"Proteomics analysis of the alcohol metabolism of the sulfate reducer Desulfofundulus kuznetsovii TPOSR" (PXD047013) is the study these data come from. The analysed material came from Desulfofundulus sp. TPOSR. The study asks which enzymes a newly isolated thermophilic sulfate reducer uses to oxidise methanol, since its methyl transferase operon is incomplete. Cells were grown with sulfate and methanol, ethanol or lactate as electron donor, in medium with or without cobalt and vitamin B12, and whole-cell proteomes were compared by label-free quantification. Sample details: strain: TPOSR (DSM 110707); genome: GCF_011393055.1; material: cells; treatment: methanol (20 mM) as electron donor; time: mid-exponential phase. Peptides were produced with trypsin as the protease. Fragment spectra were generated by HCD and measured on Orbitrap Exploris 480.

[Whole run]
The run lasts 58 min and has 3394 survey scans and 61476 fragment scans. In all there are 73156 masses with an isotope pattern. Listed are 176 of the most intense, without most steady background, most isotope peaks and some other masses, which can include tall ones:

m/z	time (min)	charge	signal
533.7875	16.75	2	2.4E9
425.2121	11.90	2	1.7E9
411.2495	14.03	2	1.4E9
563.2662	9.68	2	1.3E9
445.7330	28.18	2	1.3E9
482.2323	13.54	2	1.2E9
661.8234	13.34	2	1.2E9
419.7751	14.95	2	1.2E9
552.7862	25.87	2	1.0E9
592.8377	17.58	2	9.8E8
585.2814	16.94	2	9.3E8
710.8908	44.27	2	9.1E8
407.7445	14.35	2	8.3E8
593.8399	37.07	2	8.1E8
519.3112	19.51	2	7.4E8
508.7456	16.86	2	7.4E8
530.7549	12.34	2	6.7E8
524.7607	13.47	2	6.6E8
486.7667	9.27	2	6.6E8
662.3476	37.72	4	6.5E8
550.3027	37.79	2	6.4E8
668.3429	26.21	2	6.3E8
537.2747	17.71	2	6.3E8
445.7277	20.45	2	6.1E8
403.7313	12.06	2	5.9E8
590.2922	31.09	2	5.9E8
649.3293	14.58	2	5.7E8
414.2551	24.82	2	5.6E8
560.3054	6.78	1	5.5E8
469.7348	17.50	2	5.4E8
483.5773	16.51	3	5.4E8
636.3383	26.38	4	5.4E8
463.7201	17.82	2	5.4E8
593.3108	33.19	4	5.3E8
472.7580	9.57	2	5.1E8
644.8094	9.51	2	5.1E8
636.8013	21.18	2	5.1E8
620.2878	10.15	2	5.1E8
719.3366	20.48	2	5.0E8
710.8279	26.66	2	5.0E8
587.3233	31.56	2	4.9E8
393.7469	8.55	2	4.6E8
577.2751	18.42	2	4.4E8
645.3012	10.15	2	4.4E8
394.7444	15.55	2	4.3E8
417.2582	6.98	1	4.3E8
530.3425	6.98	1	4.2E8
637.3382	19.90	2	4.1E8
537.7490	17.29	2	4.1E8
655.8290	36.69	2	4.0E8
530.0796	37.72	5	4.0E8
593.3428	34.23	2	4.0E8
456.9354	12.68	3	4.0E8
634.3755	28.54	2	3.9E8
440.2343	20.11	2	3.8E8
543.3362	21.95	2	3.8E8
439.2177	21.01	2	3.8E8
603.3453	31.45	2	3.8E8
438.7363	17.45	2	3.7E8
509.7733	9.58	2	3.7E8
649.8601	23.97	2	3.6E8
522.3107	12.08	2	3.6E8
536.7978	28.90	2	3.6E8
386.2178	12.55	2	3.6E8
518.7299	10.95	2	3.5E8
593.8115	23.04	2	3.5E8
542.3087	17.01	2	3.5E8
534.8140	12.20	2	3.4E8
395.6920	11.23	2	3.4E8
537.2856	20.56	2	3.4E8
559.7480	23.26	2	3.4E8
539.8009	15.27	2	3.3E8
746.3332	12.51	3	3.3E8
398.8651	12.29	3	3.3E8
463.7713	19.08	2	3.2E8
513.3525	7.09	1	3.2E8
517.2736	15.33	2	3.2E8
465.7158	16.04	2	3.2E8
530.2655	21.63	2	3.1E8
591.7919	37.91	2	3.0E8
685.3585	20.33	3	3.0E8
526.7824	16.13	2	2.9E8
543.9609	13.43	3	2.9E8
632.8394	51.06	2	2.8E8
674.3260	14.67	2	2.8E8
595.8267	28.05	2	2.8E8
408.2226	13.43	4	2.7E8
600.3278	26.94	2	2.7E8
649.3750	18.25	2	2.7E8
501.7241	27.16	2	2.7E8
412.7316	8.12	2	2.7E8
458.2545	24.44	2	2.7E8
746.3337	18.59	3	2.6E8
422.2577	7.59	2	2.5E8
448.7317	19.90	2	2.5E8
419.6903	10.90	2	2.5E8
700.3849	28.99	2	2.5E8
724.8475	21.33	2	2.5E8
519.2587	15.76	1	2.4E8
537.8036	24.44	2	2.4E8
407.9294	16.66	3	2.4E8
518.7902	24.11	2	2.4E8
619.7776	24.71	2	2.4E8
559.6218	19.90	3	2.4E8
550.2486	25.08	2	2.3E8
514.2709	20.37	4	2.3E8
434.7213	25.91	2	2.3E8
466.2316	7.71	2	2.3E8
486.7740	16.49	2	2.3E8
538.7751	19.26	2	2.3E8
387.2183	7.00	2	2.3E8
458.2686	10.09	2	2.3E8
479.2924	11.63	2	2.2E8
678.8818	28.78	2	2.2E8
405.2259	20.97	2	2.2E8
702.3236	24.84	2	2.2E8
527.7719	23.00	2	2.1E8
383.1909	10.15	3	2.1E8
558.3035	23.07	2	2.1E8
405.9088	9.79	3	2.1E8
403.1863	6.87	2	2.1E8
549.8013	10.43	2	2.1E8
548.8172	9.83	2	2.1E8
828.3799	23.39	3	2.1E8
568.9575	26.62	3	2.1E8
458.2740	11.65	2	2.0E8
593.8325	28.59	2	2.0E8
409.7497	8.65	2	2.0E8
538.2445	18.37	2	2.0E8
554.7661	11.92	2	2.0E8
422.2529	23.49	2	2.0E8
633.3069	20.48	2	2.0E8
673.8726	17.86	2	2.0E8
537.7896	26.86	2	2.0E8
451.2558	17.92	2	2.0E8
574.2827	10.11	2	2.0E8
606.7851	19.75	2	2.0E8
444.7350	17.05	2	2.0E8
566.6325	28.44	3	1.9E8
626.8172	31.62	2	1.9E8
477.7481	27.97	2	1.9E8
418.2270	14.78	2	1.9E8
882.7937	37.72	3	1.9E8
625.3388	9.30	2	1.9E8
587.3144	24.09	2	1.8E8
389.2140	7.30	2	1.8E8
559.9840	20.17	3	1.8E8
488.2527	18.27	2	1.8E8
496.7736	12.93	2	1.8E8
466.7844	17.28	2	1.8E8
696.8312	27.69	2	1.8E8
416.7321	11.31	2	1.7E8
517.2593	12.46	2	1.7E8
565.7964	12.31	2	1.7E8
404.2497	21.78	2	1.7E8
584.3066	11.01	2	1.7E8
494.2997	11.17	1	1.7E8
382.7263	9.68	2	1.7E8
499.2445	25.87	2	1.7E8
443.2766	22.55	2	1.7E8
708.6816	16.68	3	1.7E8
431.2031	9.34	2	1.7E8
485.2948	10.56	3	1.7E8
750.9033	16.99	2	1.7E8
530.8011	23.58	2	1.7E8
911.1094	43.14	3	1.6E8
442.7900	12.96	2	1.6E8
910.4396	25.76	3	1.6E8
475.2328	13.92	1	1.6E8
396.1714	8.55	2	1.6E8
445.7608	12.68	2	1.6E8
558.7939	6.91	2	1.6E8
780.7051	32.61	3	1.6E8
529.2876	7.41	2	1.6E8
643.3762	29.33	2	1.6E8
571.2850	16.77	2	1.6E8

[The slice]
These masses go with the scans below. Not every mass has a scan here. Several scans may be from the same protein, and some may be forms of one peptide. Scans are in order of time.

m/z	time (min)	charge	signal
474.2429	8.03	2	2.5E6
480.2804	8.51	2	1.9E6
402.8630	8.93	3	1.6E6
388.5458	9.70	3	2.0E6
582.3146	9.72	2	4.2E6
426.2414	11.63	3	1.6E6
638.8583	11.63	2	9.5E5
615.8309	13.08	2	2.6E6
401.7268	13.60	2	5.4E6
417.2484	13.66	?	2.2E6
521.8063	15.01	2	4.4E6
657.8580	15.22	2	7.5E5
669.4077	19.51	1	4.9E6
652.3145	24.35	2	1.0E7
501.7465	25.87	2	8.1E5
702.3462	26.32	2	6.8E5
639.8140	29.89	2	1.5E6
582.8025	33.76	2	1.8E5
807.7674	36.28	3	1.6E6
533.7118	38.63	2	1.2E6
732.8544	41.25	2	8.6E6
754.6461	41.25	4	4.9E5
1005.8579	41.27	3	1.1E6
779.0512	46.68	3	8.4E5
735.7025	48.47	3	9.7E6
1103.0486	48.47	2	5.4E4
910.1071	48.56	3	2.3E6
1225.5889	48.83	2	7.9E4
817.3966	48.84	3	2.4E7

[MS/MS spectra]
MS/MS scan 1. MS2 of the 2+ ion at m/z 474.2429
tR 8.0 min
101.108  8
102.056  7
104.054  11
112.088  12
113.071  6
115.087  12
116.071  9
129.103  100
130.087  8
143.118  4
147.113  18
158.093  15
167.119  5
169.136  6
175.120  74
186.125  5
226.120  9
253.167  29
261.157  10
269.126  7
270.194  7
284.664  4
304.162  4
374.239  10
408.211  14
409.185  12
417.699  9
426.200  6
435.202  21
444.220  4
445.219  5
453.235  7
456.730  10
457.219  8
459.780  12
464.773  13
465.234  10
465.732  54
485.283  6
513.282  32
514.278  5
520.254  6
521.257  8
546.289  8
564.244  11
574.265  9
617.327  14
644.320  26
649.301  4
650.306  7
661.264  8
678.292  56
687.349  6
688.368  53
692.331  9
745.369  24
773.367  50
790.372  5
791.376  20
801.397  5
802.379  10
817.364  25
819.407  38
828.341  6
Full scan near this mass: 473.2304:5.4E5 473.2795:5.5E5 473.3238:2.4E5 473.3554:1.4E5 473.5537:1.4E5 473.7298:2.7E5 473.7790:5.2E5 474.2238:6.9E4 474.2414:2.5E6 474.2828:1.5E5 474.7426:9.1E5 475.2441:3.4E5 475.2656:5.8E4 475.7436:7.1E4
Ion assignments:
102.056	Imm-E
104.054	Imm-M
112.088	Imm-R-NH3
158.093	y1-NH3
175.120	y1
253.167	b2-NH3
270.194	b2
304.162	y2
409.185	y6-NH3++
417.699	y6++
435.202	y3
465.234	parent-H2O++
465.732	parent-NH3++
485.283	a4
513.282	b4
564.244	y4
644.320	b5
661.264	y5-NH3
678.292	y5
745.369	a6
773.367	b6
817.364	y6-NH3
Ranked matches:
1) LRNEMER | 99%
Source protein: Ribonuclease Y (rny, A0A1M6B8V6, Desulfofundulus thermosubterraneus)

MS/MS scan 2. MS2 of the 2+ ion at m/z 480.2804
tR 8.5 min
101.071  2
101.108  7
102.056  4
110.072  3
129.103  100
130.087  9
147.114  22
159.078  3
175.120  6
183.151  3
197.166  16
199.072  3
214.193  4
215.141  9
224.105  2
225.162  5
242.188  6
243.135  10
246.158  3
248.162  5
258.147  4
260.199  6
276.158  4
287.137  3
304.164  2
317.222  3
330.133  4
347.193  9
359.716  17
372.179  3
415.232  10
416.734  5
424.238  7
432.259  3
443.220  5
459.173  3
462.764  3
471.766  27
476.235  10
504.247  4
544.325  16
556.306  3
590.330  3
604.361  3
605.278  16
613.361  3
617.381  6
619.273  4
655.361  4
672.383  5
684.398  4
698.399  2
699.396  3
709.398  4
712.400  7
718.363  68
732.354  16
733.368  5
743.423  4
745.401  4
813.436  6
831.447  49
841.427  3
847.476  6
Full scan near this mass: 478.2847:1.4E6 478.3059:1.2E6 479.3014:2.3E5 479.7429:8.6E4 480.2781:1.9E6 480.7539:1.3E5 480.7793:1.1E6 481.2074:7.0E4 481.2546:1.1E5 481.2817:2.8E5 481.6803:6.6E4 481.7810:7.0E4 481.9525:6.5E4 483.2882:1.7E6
Ion assignments:
101.108	a1
102.056	Imm-E
129.103	y1-H2O
130.087	y1-NH3
147.114	y1
214.193	a2
215.141	int. IE-CO
225.162	b2-NH3
242.188	b2
243.135	int. IE
258.147	y2-H2O
276.158	y2
330.133	int. EEA
347.193	y3
372.179	int. IEE
459.173	int. EEAE
471.766	parent-NH3++
476.235	y4
605.278	y5
613.361	b5
684.398	b6
718.363	y6
813.436	b7
831.447	y7
Ranked matches:
1) KIIEEAEK | 90%
Source protein: Ribonuclease Y (rny, A0A1M6B8V6, Desulfofundulus thermosubterraneus)

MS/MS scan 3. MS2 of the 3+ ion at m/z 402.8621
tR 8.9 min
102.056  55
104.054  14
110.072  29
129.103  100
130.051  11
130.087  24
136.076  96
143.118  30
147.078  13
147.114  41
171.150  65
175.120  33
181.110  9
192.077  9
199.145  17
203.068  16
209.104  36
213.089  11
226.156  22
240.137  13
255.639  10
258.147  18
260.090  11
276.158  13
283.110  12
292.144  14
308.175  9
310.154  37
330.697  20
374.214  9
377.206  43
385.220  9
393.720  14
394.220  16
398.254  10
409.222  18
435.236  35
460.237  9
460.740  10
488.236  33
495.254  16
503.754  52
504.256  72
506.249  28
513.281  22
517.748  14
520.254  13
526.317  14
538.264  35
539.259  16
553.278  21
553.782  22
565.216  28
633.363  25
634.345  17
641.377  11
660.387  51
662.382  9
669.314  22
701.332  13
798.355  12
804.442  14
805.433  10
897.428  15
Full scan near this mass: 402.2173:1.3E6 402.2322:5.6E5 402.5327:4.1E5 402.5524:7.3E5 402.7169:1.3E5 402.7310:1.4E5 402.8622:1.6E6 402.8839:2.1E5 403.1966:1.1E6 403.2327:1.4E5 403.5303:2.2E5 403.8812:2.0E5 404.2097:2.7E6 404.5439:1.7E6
Ion assignments:
102.056	Imm-E
110.072	Imm-H
129.103	y1-H2O
130.087	y1-NH3
136.076	Imm-Y
147.114	y1
258.147	y2-H2O
276.158	y2
292.144	b3-H2O
308.175	int. AHV
310.154	b3
377.206	y3
409.222	b4
488.236	y4-H2O
506.249	y4
517.748	y8++
520.254	b5-H2O
538.264	b5
669.314	y5
701.332	b6
798.355	y6
897.428	y7
Ranked matches:
1) TAHVEYETEK | 99%
Source protein: Elongation factor Tu (tuf, A0A1M6M036, Desulfofundulus thermosubterraneus)

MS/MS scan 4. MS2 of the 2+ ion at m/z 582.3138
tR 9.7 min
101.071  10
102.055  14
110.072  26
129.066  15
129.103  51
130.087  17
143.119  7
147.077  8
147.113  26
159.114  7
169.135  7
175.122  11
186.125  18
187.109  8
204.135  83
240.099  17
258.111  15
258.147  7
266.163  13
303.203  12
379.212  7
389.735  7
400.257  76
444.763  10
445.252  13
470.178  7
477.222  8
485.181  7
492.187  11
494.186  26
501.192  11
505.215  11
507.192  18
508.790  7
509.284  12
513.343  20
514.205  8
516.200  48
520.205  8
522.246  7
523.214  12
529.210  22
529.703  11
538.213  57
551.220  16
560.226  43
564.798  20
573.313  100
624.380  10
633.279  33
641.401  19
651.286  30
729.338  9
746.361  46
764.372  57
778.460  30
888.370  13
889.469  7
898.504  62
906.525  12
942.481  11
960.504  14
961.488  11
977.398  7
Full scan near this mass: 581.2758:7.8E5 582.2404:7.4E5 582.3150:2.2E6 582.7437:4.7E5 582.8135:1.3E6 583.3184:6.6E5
Ion assignments:
101.071	Imm-Q
102.055	a1
110.072	Imm-H
129.103	y1-H2O
130.087	y1-NH3
147.113	y1
186.125	y2-H2O
187.109	y2-NH3
204.135	y2
240.099	b2-H2O
258.111	b2
303.203	y3
379.212	int. HQL
389.735	y7++
400.257	y4
445.252	y8-NH3++
505.215	b4-H2O
509.284	y9-NH3++
513.343	y5
522.246	int. QQHQ
573.313	parent-H2O++
624.380	y6-NH3
633.279	b5-H2O
641.401	y6
651.286	b5
746.361	b6-H2O
764.372	b6
778.460	y7
906.525	y8
942.481	b8-H2O
960.504	b8
Ranked matches:
1) EQQHQLPVGK | 99%
Source protein: Citrate lyase subunit beta / citryl-CoA lyase (SAMN02745219_00139, A0A1M6AGQ1, Desulfofundulus thermosubterraneus)

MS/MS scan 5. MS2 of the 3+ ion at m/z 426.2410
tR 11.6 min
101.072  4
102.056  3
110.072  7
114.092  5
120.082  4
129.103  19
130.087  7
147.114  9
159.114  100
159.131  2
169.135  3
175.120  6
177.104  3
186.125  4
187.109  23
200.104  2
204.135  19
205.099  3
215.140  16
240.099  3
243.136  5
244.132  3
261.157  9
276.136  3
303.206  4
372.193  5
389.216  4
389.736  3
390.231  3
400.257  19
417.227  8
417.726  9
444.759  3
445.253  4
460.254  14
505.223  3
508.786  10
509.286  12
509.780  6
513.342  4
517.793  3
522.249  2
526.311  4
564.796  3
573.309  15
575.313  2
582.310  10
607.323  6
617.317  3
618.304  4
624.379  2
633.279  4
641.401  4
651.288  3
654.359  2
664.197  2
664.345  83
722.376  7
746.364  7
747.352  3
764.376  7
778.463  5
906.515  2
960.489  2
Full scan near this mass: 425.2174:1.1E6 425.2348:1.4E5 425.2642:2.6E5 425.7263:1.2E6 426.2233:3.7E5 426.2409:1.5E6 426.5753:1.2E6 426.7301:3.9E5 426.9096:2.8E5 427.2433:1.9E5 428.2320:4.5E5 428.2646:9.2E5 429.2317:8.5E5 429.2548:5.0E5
Relative to scan 4, the neutral mass is about 113.09 Da heavier. Recurring here: that scan's y2, y3, y4, y5, y6, y7, y7++ and y8. Moved by the same mass: scan 4's b5 to 764.376 (b6 here).
Ion assignments:
101.072	Imm-Q
102.056	Imm-E
110.072	Imm-H
129.103	y1-H2O
130.087	y1-NH3
147.114	y1
186.125	y2-H2O
187.109	y2-NH3
204.135	y2
215.140	a2
243.136	b2
303.206	y3
389.736	y7++
400.257	y4
445.253	y8-NH3++
509.286	y9-NH3++
513.342	y5
517.793	y9++
573.309	y10-H2O++
582.310	y10++
618.304	b5-H2O
624.379	y6-NH3
641.401	y6
746.364	b6-H2O
747.352	b6-NH3
764.376	b6
778.463	y7
906.515	y8
Ranked matches:
1) LEQQHQLPVGK | 99%
Source protein: Citrate lyase subunit beta / citryl-CoA lyase (SAMN02745219_00139, A0A1M6AGQ1, Desulfofundulus thermosubterraneus)

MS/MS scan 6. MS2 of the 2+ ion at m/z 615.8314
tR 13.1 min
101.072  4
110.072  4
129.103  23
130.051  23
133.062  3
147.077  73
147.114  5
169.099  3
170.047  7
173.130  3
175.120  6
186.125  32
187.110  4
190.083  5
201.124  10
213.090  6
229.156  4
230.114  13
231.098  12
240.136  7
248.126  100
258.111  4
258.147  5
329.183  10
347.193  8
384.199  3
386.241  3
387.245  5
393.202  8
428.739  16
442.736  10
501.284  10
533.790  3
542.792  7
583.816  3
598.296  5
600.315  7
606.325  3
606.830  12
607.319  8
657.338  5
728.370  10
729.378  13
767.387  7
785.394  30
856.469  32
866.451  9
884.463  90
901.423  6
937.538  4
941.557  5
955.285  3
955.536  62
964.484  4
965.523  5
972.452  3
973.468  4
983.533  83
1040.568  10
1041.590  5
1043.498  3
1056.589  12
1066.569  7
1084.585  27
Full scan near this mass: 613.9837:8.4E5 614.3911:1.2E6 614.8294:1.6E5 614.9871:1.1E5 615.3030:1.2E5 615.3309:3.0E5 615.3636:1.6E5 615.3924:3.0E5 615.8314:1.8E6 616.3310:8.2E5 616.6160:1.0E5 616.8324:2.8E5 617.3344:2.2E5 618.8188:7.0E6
Ion assignments:
101.072	Imm-Q
130.051	y1-NH3
147.077	y1
173.130	int. TV-CO
201.124	int. TV
230.114	y2-H2O
231.098	y2-NH3
240.136	int. TVG-H2O
248.126	y2
258.147	int. TVG
329.183	y3-H2O
347.193	y3
384.199	b9-H2O++
393.202	b9++
442.736	b10++
533.790	b12-H2O++
542.792	b12++
600.315	b6
606.830	parent-H2O++
607.319	parent-NH3++
657.338	b7
728.370	b8
767.387	b9-H2O
785.394	b9
856.469	a10
866.451	b10-H2O
884.463	b10
955.536	a11
965.523	b11-H2O
983.533	b11
1056.589	a12
1066.569	b12-H2O
1084.585	b12
Ranked matches:
1) EGGRTVGAGVVTQ | 99%
Source protein: Elongation factor Tu (tuf, A0A1M6M036, Desulfofundulus thermosubterraneus)

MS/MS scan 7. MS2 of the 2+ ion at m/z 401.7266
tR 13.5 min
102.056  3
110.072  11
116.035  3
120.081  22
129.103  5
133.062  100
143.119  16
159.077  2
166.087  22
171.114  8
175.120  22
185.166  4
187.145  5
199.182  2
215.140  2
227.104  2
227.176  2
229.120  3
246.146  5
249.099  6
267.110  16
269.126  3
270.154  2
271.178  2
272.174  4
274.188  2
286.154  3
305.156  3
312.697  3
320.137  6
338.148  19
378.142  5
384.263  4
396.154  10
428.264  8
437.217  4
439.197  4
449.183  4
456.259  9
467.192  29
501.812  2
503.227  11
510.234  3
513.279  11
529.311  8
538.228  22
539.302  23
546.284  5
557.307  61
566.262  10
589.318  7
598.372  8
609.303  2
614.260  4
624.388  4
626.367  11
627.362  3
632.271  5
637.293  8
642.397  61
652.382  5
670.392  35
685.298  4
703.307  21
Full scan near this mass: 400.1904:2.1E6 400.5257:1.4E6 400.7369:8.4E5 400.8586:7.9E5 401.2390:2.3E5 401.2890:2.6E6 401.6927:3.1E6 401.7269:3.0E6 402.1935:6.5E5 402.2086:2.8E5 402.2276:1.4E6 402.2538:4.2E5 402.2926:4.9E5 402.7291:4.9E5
Ion assignments:
102.056	a1
116.035	y1-NH3
133.062	y1
229.120	y2-NH3
246.146	y2
269.126	b2-NH3
270.154	b5-H2O++
286.154	b2
428.264	a4
456.259	b4
529.311	a5
539.302	b5-H2O
557.307	b5
642.397	a6
652.382	b6-H2O
670.392	b6
Ranked matches:
1) ERGITIN | 90%
Source protein: Elongation factor Tu (tuf, A0A1M6M036, Desulfofundulus thermosubterraneus)

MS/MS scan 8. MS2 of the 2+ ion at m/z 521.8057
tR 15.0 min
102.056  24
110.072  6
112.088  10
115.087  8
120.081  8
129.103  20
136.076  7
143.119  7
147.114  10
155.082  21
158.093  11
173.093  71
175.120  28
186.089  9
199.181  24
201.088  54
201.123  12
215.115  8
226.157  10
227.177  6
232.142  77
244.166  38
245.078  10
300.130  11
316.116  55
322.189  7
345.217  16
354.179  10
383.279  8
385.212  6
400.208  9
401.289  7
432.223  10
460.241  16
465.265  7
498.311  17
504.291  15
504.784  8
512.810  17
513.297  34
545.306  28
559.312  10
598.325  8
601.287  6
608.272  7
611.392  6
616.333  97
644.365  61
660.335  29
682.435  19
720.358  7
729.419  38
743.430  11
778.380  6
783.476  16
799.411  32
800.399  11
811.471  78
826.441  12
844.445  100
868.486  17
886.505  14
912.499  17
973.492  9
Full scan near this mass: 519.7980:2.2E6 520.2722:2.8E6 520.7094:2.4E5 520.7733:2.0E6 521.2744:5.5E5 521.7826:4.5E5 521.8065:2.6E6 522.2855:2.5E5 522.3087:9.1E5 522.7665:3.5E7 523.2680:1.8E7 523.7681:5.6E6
Ion assignments:
102.056	Imm-E
112.088	Imm-R-NH3
158.093	y1-NH3
175.120	y1
199.181	a2
215.115	y2-NH3
227.177	b2
232.142	y2
383.279	b3
400.208	y7-NH3++
432.223	y4
465.265	y8++
498.311	b4
513.297	parent-NH3++
545.306	y5
611.392	b5
660.335	y6
682.435	b6
783.476	a7
799.411	y7-NH3
811.471	b7
868.486	b8
912.499	y8-NH3
Ranked matches:
1) LLRDIAEGR | 99%
Source protein: Acetyl-coenzyme A synthetase (acsA, A0A1M6ANU2, Desulfofundulus thermosubterraneus)

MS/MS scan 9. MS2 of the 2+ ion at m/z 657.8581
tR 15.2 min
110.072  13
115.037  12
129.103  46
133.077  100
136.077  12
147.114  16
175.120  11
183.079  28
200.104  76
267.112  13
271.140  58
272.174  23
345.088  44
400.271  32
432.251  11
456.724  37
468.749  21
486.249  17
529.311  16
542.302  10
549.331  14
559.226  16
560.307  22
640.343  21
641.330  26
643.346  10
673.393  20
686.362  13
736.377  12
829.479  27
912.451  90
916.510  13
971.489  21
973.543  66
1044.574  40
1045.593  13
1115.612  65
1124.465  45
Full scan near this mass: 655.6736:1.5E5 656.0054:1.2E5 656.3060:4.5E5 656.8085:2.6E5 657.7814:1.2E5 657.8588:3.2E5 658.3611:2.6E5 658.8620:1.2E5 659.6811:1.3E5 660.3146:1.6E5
Ion assignments:
129.103	y1-H2O
147.114	y1
183.079	b2-NH3
200.104	b2
271.140	b3
432.251	y4
542.302	y5-H2O
560.307	y5
673.393	y6
829.479	y8
916.510	y9
973.543	y10
1044.574	y11
1115.612	y12
Ranked matches:
1) AQAAGSGVIQVEGK | 99%
Source protein: Citrate lyase subunit beta / citryl-CoA lyase (SAMN02745219_00139, A0A1M6AGQ1, Desulfofundulus thermosubterraneus)

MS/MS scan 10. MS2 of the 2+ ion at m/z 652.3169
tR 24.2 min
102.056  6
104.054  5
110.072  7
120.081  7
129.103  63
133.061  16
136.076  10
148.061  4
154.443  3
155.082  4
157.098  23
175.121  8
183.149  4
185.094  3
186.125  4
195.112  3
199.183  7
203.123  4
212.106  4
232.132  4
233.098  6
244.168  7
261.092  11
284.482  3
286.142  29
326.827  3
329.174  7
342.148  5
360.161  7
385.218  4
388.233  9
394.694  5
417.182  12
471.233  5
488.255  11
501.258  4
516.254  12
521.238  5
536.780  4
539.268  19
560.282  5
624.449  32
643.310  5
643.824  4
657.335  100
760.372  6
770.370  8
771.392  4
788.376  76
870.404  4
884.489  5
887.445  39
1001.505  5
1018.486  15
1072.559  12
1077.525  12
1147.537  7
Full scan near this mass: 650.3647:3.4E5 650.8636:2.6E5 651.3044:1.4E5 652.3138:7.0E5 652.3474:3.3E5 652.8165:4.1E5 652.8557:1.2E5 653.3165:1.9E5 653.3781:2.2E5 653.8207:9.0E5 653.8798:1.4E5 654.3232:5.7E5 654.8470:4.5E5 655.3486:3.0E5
Ion assignments:
102.056	Imm-E
104.054	Imm-M
129.103	a2
155.082	int. PG
157.098	b2
175.121	y1
233.098	int. EM-CO
261.092	int. EM
286.142	b3
329.174	y6++
342.148	int. VEM-H2O
360.161	int. VEM
388.233	y3
394.694	y7++
417.182	b4
488.255	a5
516.254	b5
560.282	y5
643.310	parent-H2O++
657.335	y6
770.370	y7-H2O
788.376	y7
887.445	y8
1018.486	y9
1147.537	y10
Ranked matches:
1) GVEMVMPGDNVR | 99%
Source protein: Elongation factor Tu (tuf, A0A1M6M036, Desulfofundulus thermosubterraneus)

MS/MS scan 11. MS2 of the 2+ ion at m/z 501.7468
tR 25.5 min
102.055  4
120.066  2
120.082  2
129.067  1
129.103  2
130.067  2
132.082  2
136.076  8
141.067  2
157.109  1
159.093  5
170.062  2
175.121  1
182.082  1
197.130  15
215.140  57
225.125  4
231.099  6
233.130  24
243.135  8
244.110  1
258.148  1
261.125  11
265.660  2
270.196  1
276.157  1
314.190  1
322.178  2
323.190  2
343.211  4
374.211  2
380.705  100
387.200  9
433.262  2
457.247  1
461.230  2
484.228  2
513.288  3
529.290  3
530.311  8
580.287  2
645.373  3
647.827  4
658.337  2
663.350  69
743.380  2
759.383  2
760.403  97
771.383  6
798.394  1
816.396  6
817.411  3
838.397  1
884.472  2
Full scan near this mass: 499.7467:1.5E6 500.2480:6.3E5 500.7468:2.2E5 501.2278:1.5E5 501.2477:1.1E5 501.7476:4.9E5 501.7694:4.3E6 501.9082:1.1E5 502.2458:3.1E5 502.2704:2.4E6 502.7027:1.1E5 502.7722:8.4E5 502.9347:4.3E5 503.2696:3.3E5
Ion assignments:
102.055	Imm-E
157.109	y1-H2O
159.093	Imm-W
175.121	y1
244.110	b2
343.211	y3
529.290	y4
658.337	y5
759.383	y6
798.394	y7-H2O
816.396	y7
Ranked matches:
1) WGTEWPAR | 90%
Source protein: Acetyl-coenzyme A synthetase (acsA, A0A1M6ANU2, Desulfofundulus thermosubterraneus)

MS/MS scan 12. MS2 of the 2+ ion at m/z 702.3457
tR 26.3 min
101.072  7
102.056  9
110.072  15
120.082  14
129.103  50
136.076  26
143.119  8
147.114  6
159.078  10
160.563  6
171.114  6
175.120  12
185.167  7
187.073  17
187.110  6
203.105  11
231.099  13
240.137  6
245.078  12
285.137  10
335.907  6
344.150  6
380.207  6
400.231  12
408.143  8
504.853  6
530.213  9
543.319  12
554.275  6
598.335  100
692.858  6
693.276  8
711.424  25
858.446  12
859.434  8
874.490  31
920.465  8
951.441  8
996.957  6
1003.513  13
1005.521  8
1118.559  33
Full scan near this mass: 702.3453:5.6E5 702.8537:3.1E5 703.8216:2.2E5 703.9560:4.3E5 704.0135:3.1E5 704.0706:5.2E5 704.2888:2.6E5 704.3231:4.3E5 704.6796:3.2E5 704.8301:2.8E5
Ion assignments:
101.072	Imm-Q
102.056	Imm-E
136.076	Imm-Y
143.119	int. AV-CO
159.078	a2
171.114	int. AV
175.120	y1
187.073	b2
245.078	int. DE
344.150	int. VDE
400.231	y3
408.143	int. DEY
530.213	b5
598.335	y5
693.276	b6
711.424	y6
874.490	y7
1003.513	y8
1118.559	y9
Ranked matches:
1) DAVDEYIPTPQR | 99%
Source protein: Elongation factor Tu (tuf, A0A1M6M036, Desulfofundulus thermosubterraneus)

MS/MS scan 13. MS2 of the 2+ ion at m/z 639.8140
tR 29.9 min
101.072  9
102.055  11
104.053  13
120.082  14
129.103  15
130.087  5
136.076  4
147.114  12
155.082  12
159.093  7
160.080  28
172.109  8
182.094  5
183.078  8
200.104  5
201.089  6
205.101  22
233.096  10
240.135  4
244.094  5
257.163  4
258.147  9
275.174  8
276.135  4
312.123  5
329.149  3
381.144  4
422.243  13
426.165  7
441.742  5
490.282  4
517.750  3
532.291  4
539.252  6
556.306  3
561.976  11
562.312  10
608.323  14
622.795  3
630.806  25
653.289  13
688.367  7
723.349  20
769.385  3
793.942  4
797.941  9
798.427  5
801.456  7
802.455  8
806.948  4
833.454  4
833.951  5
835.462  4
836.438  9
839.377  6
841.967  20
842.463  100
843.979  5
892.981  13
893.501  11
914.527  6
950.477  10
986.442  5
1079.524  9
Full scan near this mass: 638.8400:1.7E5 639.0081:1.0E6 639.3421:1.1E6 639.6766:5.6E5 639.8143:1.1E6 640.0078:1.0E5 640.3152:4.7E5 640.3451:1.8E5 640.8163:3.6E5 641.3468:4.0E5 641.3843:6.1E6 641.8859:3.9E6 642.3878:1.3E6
Ion assignments:
101.072	a1
102.055	Imm-E
120.082	Imm-F
129.103	y1-H2O
130.087	y1-NH3
147.114	y1
159.093	Imm-W
172.109	a2
182.094	b2-H2O
183.078	b2-NH3
200.104	b2
257.163	y2-H2O
258.147	y2-NH3
275.174	y2
312.123	b3-NH3
329.149	b3
422.243	y3
426.165	b4-NH3
539.252	b5-NH3
608.323	y4
630.806	parent-H2O++
653.289	b6-H2O
723.349	y5
836.438	y6
839.377	b7-H2O
950.477	y7
986.442	b8-H2O
1079.524	y8
Ranked matches:
1) QAENLDWFQK | 99%
Source protein: Acetyl-coenzyme A synthetase (acsA, A0A1M6ANU2, Desulfofundulus thermosubterraneus)

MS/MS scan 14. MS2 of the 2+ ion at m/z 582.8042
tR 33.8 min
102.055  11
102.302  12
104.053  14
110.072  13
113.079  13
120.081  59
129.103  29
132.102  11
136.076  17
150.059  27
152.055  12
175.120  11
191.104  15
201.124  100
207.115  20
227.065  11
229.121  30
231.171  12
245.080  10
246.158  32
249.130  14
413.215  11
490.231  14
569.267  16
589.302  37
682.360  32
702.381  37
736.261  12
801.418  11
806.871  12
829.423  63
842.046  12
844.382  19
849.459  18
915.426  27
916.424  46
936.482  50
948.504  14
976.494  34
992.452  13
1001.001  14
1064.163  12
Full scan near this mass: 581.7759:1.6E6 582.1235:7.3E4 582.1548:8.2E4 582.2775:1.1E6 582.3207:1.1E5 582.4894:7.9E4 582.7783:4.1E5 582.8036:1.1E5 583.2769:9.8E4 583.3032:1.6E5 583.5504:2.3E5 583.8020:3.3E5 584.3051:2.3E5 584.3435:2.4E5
Ion assignments:
102.055	Imm-E
120.081	Imm-F
175.120	y1
201.124	a2
229.121	b2
246.158	y2
490.231	y4
589.302	y5
702.381	y6
849.459	y7
936.482	y8
Ranked matches:
1) DISFLVEDAR | 99%
Source protein: Citrate lyase subunit beta / citryl-CoA lyase (SAMN02745219_00139, A0A1M6AGQ1, Desulfofundulus thermosubterraneus)

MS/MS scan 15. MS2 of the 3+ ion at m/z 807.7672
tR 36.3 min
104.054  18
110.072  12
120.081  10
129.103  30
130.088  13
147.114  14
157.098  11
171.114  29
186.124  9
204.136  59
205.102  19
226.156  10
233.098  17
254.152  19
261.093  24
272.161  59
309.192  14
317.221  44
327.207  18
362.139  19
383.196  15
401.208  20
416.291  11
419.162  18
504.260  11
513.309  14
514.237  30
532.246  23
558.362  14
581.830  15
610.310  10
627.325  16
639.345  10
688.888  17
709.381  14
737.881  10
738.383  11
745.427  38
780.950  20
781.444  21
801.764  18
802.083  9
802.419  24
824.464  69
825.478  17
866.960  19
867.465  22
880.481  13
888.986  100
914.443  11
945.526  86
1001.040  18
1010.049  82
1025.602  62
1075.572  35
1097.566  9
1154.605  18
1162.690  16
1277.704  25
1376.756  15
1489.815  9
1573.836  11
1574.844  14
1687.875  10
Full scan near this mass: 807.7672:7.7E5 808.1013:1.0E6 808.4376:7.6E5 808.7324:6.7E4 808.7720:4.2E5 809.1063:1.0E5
Ion assignments:
104.054	Imm-M
110.072	Imm-H
129.103	y1-H2O
130.088	y1-NH3
147.114	y1
171.114	b2
186.124	y2-H2O
204.136	y2
205.102	int. TM-CO
233.098	int. TM
254.152	b3-H2O
261.093	int. ME
272.161	b3
317.221	y3
362.139	int. TME
401.208	int. IESA
416.291	y4
419.162	int. GTME
513.309	y11++
514.237	b5-H2O
532.246	b5
558.362	y6
581.830	y12++
627.325	b6-H2O
639.345	y13++
688.888	y14++
745.427	y15++
780.950	y16++
801.764	parent-H2O+++
802.083	parent-NH3+++
802.419	parent-NH3+++ isotope
824.464	y17++
880.481	y18-NH3++
888.986	y18++
914.443	b9-H2O
945.526	y19++
1001.040	y20-H2O++
1010.049	y20++
1025.602	y11
1075.572	y21++
1154.605	y23++
1277.704	y13
1376.756	y14
Ranked matches:
1) LGTMEIESALVDHPAVAEAAVIGK | 99%
Source protein: Acetyl-coenzyme A synthetase (acsA, A0A1M6ANU2, Desulfofundulus thermosubterraneus)

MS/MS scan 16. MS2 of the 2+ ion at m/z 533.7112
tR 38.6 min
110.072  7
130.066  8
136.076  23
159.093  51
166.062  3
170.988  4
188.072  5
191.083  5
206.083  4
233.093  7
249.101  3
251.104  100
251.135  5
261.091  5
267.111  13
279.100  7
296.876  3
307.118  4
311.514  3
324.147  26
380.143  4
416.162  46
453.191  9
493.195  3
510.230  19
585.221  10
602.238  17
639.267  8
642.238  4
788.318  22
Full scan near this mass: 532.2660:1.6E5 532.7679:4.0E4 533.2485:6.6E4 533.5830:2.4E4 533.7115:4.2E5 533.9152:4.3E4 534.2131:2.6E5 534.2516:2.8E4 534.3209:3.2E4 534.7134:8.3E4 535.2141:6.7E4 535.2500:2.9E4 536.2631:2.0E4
Ion assignments:
110.072	Imm-H
136.076	Imm-Y
159.093	Imm-W
251.104	a2
261.091	b2-H2O
279.100	b2
324.147	int. WH
416.162	y3
453.191	int. WHE
602.238	y4
639.267	int. WWHE
788.318	b5
Ranked matches:
1) DYWWHEM | 95%
Source protein: Acetyl-coenzyme A synthetase (acsA, A0A1M6ANU2, Desulfofundulus thermosubterraneus)

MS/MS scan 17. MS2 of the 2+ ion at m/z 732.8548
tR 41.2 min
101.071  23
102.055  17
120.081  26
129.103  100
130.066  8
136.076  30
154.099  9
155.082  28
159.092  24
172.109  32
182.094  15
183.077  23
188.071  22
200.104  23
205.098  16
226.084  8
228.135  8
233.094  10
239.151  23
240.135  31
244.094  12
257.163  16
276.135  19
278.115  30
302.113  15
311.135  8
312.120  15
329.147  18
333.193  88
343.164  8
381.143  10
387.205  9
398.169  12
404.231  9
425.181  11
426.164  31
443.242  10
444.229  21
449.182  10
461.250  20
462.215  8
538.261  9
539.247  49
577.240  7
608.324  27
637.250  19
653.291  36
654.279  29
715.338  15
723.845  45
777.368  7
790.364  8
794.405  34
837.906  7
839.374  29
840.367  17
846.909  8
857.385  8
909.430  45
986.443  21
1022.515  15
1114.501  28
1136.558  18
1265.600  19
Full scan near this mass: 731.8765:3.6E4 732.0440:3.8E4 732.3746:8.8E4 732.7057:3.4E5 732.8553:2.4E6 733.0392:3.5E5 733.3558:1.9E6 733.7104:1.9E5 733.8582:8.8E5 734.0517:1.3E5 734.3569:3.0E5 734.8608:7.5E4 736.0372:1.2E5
Compared with scan 13, the neutral mass is about 186.08 Da heavier. Recurring here: that scan's b2 and b3. Shifted by that mass: scan 13's y1 to 333.193 (y2 here), y2 to 461.250 (y3 here), y3 to 608.324 (y4 here), y4 to 794.405 (y5 here), y5 to 909.430 (y6 here).
Ion assignments:
101.071	a1
102.055	Imm-E
120.081	Imm-F
159.092	Imm-W
172.109	a2
182.094	b2-H2O
183.077	b2-NH3
200.104	b2
205.098	y1
226.084	int. EN-H2O
228.135	int. NL
244.094	int. EN
257.163	int. QK
276.135	int. FQ
302.113	int. DW
311.135	b3-H2O
312.120	b3-NH3
329.147	b3
333.193	y2
343.164	int. NLD
404.231	int. FQK
425.181	b4-H2O
426.164	b4-NH3
443.242	y3-H2O
444.229	y3-NH3
449.182	int. DWF
461.250	y3
462.215	int. WFQ
538.261	b5-H2O
539.247	b5-NH3
577.240	int. DWFQ
608.324	y4
653.291	b6-H2O
654.279	b6-NH3
723.845	parent-H2O++
777.368	y5-NH3
794.405	y5
839.374	b7-H2O
857.385	b7
909.430	y6
986.443	b8-H2O
1022.515	y7
1114.501	b9-H2O
1136.558	y8
1265.600	y9
Ranked matches:
1) QAENLDWFQKW | 99%
Source protein: Acetyl-coenzyme A synthetase (acsA, A0A1M6ANU2, Desulfofundulus thermosubterraneus)

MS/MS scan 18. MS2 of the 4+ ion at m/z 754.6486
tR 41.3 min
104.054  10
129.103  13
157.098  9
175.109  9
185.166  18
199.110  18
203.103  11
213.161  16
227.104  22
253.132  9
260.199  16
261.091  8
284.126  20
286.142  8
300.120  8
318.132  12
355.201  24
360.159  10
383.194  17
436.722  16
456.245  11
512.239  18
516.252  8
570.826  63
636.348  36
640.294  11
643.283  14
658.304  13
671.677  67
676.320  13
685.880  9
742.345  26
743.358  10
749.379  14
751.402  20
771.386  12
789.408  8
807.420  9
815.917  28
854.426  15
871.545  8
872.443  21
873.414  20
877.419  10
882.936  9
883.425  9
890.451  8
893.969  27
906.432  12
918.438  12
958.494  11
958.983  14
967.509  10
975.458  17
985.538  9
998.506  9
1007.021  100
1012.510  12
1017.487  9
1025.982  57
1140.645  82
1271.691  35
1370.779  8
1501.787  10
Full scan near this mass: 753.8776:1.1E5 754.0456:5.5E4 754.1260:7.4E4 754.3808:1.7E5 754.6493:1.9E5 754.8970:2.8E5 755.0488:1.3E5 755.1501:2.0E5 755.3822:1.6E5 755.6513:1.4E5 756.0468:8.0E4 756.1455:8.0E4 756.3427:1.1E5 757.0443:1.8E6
Ion assignments:
104.054	Imm-M
129.103	y1-H2O
157.098	int. GV
175.109	a2
199.110	int. PE-CO
203.103	b2
227.104	int. PE
260.199	y2
261.091	int. EM
284.126	int. PEG
286.142	int. EGV
300.120	b3-H2O
318.132	b3
360.159	int. VEM
383.194	int. PEGV
512.239	int. PEGVE
570.826	y10++
636.348	y11++
643.283	int. PEGVEM
658.304	b7-H2O
671.677	y18+++
676.320	b7
685.880	y12++
751.402	y13++
771.386	b8-H2O
789.408	b8
807.420	y14-NH3++
815.917	y14++
871.545	y7
872.443	b9-H2O
890.451	b9
893.969	y16++
958.494	y17++
985.538	b10-H2O
998.506	y18-NH3++
1007.021	y18++
1140.645	y10
1271.691	y11
1501.787	y13
Ranked matches:
1) TTDVTGTITLPEGVEMVMPGDNVRLEIK | 99%
Source protein: Elongation factor Tu (tuf, A0A1M6M036, Desulfofundulus thermosubterraneus)

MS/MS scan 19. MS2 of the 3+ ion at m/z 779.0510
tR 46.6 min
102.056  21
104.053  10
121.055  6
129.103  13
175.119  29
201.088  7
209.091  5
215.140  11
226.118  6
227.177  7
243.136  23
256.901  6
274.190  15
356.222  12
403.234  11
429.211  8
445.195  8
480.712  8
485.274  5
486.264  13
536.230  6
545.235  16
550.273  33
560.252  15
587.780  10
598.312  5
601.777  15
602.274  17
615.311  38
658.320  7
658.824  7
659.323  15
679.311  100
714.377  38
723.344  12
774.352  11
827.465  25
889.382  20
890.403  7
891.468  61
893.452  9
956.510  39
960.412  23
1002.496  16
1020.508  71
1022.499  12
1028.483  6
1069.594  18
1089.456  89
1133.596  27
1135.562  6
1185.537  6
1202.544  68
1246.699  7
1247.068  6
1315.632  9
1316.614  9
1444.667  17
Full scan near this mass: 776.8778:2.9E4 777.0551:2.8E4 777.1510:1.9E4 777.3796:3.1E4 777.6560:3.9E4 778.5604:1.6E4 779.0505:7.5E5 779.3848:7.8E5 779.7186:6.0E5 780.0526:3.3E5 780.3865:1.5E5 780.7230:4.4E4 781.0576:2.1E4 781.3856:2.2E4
Ion assignments:
102.056	Imm-E
104.053	Imm-M
175.119	y1
201.088	int. AE
215.140	int. EL-CO
226.118	b2-NH3
227.177	int. LL
243.136	int. EL
274.190	y2
356.222	int. ELL
403.234	y3
429.211	b4
445.195	b8++
480.712	b9++
536.230	b10-H2O++
545.235	b10++
550.273	y4
560.252	b5
601.777	b11++
602.274	b11++ isotope
615.311	y5-CH4SO
658.320	b12++
658.824	b12++ isotope
659.323	b6
679.311	y5
774.352	b7
827.465	y7-CH4SO
889.382	b8
891.468	y7
893.452	b16++
956.510	y8-CH4SO
960.412	b9
1002.496	y8-H2O
1020.508	y8
1069.594	y9-CH4SO
1089.456	b10
1133.596	y9
1185.537	b11-NH3
1202.544	b11
1246.699	y10
1315.632	b12
1444.667	b13
Ranked matches:
1) NKADMVDDAELLELVEM[Oxidation]EVR | 99%
Source protein: Elongation factor Tu (tuf, A0A1M6M036, Desulfofundulus thermosubterraneus)

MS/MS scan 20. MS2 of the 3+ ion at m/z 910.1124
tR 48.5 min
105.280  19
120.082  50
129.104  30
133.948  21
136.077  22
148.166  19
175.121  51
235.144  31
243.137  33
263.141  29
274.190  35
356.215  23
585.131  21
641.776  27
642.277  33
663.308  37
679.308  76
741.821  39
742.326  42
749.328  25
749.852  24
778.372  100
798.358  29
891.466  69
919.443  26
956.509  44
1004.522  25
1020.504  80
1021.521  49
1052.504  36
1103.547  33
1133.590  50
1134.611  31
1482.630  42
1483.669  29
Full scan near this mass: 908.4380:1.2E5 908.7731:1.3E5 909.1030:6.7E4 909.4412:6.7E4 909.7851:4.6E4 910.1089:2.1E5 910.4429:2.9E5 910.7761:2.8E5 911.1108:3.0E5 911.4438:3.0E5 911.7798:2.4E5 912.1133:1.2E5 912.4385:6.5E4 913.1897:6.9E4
Relative to scan 19, the neutral mass is about 393.18 Da heavier. Recurring here: scan 19's y1, y2, y5, y7, y8 and y9. Shifted by that mass, divided by the ion's charge: that scan's b6 to 1052.504 (b9 here), b8++ to 641.776 (b11++ here), b10 to 1482.630 (b13 here), b10++ to 741.821 (b13++ here), b11++ to 798.358 (b14++ here).
Ion assignments:
136.077	Imm-Y
175.121	y1
235.144	a2
243.137	int. EL
263.141	b2
274.190	y2
641.776	b11++
642.277	b11++ isotope
679.308	y5
741.821	b13++
742.326	b13++ isotope
778.372	y6
798.358	b14++
891.466	y7
956.509	y8-CH4SO
1020.504	y8
1052.504	b9
1133.590	y9
1482.630	b13
Ranked matches:
1) VYMNKADMVDDAELLELVEM[Oxidation]EVR | 90%
Source protein: Elongation factor Tu (tuf, A0A1M6M036, Desulfofundulus thermosubterraneus)

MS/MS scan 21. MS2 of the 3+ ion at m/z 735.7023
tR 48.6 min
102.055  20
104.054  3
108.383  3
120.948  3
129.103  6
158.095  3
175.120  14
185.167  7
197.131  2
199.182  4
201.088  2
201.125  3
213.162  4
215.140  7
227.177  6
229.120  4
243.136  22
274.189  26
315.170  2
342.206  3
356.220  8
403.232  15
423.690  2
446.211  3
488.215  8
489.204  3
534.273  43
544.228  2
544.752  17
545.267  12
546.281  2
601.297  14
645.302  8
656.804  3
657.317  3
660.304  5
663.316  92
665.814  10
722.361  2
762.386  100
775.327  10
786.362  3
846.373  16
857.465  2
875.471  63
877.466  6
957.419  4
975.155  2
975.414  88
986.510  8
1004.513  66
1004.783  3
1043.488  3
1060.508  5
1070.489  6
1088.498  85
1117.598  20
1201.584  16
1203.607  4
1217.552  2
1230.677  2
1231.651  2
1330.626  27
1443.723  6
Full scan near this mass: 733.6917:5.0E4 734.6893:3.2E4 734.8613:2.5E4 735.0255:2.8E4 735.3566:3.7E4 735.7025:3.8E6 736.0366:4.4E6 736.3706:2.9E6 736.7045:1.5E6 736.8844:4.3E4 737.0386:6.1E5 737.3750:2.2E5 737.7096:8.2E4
Against scan 19, this peptide measures about 130.05 Da lighter. Recurring here: that scan's y1, y2 and y3.
Ion assignments:
102.055	Imm-E
104.054	Imm-M
158.095	y1-NH3
175.120	y1
185.167	int. LV-CO
199.182	int. LL-CO
201.088	int. AE
201.125	int. VE-CO
213.162	int. LV
215.140	int. EL-CO
227.177	int. LL
229.120	int. VE
243.136	int. EL
274.189	y2
315.170	b3
342.206	int. ELV
356.220	int. ELL
403.232	y3
423.690	b8++
446.211	b4
488.215	b9++
489.204	int. VEME
534.273	y4
544.752	b10++
601.297	b11++
645.302	y5-H2O
656.804	b12-H2O++
660.304	b6
663.316	y5
665.814	b12++
722.361	b13++
762.386	y6
775.327	b7
846.373	b8
857.465	y7-H2O
875.471	y7
975.414	b9
986.510	y8-H2O
1004.513	y8
1060.508	a10
1070.489	b10-H2O
1088.498	b10
1117.598	y9
1201.584	b11
1230.677	y10
1330.626	b12
1443.723	b13
Ranked matches:
1) KADMVDDAELLELVEMEVR | 99%
Source protein: Elongation factor Tu (tuf, A0A1M6M036, Desulfofundulus thermosubterraneus)

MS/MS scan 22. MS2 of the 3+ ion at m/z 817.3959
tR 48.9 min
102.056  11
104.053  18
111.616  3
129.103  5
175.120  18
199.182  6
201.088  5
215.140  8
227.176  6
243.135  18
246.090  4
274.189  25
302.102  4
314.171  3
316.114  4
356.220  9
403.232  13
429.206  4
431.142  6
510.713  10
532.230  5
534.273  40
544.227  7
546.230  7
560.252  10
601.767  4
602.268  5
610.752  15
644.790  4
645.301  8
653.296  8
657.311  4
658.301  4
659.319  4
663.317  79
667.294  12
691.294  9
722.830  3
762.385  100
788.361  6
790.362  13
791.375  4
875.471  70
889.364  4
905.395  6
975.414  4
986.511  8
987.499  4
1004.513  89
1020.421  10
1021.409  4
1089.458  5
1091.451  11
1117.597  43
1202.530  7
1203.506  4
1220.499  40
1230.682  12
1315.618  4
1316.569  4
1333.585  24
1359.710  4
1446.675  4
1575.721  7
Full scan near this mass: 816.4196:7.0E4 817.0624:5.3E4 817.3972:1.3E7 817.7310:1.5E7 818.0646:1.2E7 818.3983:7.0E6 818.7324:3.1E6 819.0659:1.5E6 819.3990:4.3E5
Against scan 21, the neutral mass is about 245.08 Da heavier. The peaks in common include scan 21's y3, y4, y5, y6, y7, y8, y9 and y10. Moved by the same mass: scan 21's b3 to 560.252 (b5 here), b4 to 691.294 (b6 here), b6 to 905.395 (b8 here), b7 to 1020.421 (b9 here), b8 to 1091.451 (b10 here).
Ion assignments:
102.056	Imm-E
104.053	Imm-M
175.120	y1
199.182	int. LL-CO
201.088	int. AE
215.140	int. EL-CO
227.176	int. LL
243.135	int. EL
246.090	b2
274.189	y2
302.102	int. DDA
314.171	int. AEL
316.114	int. DAE
356.220	int. ELL
403.232	y3
431.142	int. DDAE
510.713	b9++
534.273	y4
546.230	b10++
560.252	b5
610.752	b11++
645.301	y5-H2O
663.317	y5
667.294	b12++
691.294	b6
762.385	y6
788.361	b14++
790.362	b7
875.471	y7
905.395	b8
986.511	y8-H2O
1004.513	y8
1020.421	b9
1091.451	b10
1117.597	y9
1220.499	b11
1230.682	y10
1333.585	b12
1446.675	b13
1575.721	b14
Ranked matches:
1) MNKADMVDDAELLELVEMEVR | 99%
Source protein: Elongation factor Tu (tuf, A0A1M6M036, Desulfofundulus thermosubterraneus)

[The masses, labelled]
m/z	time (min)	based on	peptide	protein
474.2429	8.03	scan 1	LRNEMER	rny
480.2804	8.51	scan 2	KIIEEAEK	rny
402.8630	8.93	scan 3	TAHVEYETEK	tuf
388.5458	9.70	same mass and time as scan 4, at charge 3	EQQHQLPVGK	Citrate lyase subunit beta / citryl-CoA lyase (A0A1M6AGQ1)
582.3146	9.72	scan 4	EQQHQLPVGK	Citrate lyase subunit beta / citryl-CoA lyase (A0A1M6AGQ1)
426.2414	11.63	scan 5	LEQQHQLPVGK	Citrate lyase subunit beta / citryl-CoA lyase (A0A1M6AGQ1)
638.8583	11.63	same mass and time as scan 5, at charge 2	LEQQHQLPVGK	Citrate lyase subunit beta / citryl-CoA lyase (A0A1M6AGQ1)
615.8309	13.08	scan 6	EGGRTVGAGVVTQ	tuf
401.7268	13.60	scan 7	ERGITIN	tuf
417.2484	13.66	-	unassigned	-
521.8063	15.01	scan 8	LLRDIAEGR	acsA
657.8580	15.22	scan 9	AQAAGSGVIQVEGK	Citrate lyase subunit beta / citryl-CoA lyase (A0A1M6AGQ1)
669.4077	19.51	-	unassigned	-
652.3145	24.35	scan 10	GVEMVMPGDNVR	tuf
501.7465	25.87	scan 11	WGTEWPAR	acsA
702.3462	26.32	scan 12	DAVDEYIPTPQR	tuf
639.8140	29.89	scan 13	QAENLDWFQK	acsA
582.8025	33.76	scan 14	DISFLVEDAR	Citrate lyase subunit beta / citryl-CoA lyase (A0A1M6AGQ1)
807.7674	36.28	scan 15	LGTMEIESALVDHPAVAEAAVIGK	acsA
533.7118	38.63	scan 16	DYWWHEM	acsA
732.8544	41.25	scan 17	QAENLDWFQKW	acsA
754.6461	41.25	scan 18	TTDVTGTITLPEGVEMVMPGDNVRLEIK	tuf
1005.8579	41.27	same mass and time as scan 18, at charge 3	TTDVTGTITLPEGVEMVMPGDNVRLEIK	tuf
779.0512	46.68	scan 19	NKADMVDDAELLELVEM[Oxidation]EVR	tuf
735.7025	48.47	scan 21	KADMVDDAELLELVEMEVR	tuf
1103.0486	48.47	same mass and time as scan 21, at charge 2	KADMVDDAELLELVEMEVR	tuf
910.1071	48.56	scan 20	VYMNKADMVDDAELLELVEM[Oxidation]EVR	tuf
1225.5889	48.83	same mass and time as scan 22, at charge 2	MNKADMVDDAELLELVEMEVR	tuf
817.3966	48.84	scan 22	MNKADMVDDAELLELVEMEVR	tuf

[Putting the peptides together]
- Scans 1 and 2: 2 peptides of Ribonuclease Y (rny, A0A1M6B8V6, Desulfofundulus thermosubterraneus). These scans cover residues 41-48 and 68-74 of its 512 residues.
- Scans 3, 6, 7, 10, 12, 18, 19, 20, 21 and 22: 10 peptides of Elongation factor Tu (tuf, A0A1M6M036, Desulfofundulus thermosubterraneus). These scans cover residues 58-74, 133-155, 199-210, 341-368 and 385-397 of its 400 residues.
- Scans 4, 5, 9 and 14: 4 peptides of Citrate lyase subunit beta / citryl-CoA lyase (SAMN02745219_00139, A0A1M6AGQ1, Desulfofundulus thermosubterraneus). These scans cover residues 109-119, 198-207 and 252-265 of its 287 residues.
- Scans 8, 11, 13, 15, 16 and 17: 6 peptides of Acetyl-coenzyme A synthetase (acsA, A0A1M6ANU2, Desulfofundulus thermosubterraneus). These scans cover residues 50-60, 237-243, 370-377, 530-553 and 617-625 of its 651 residues.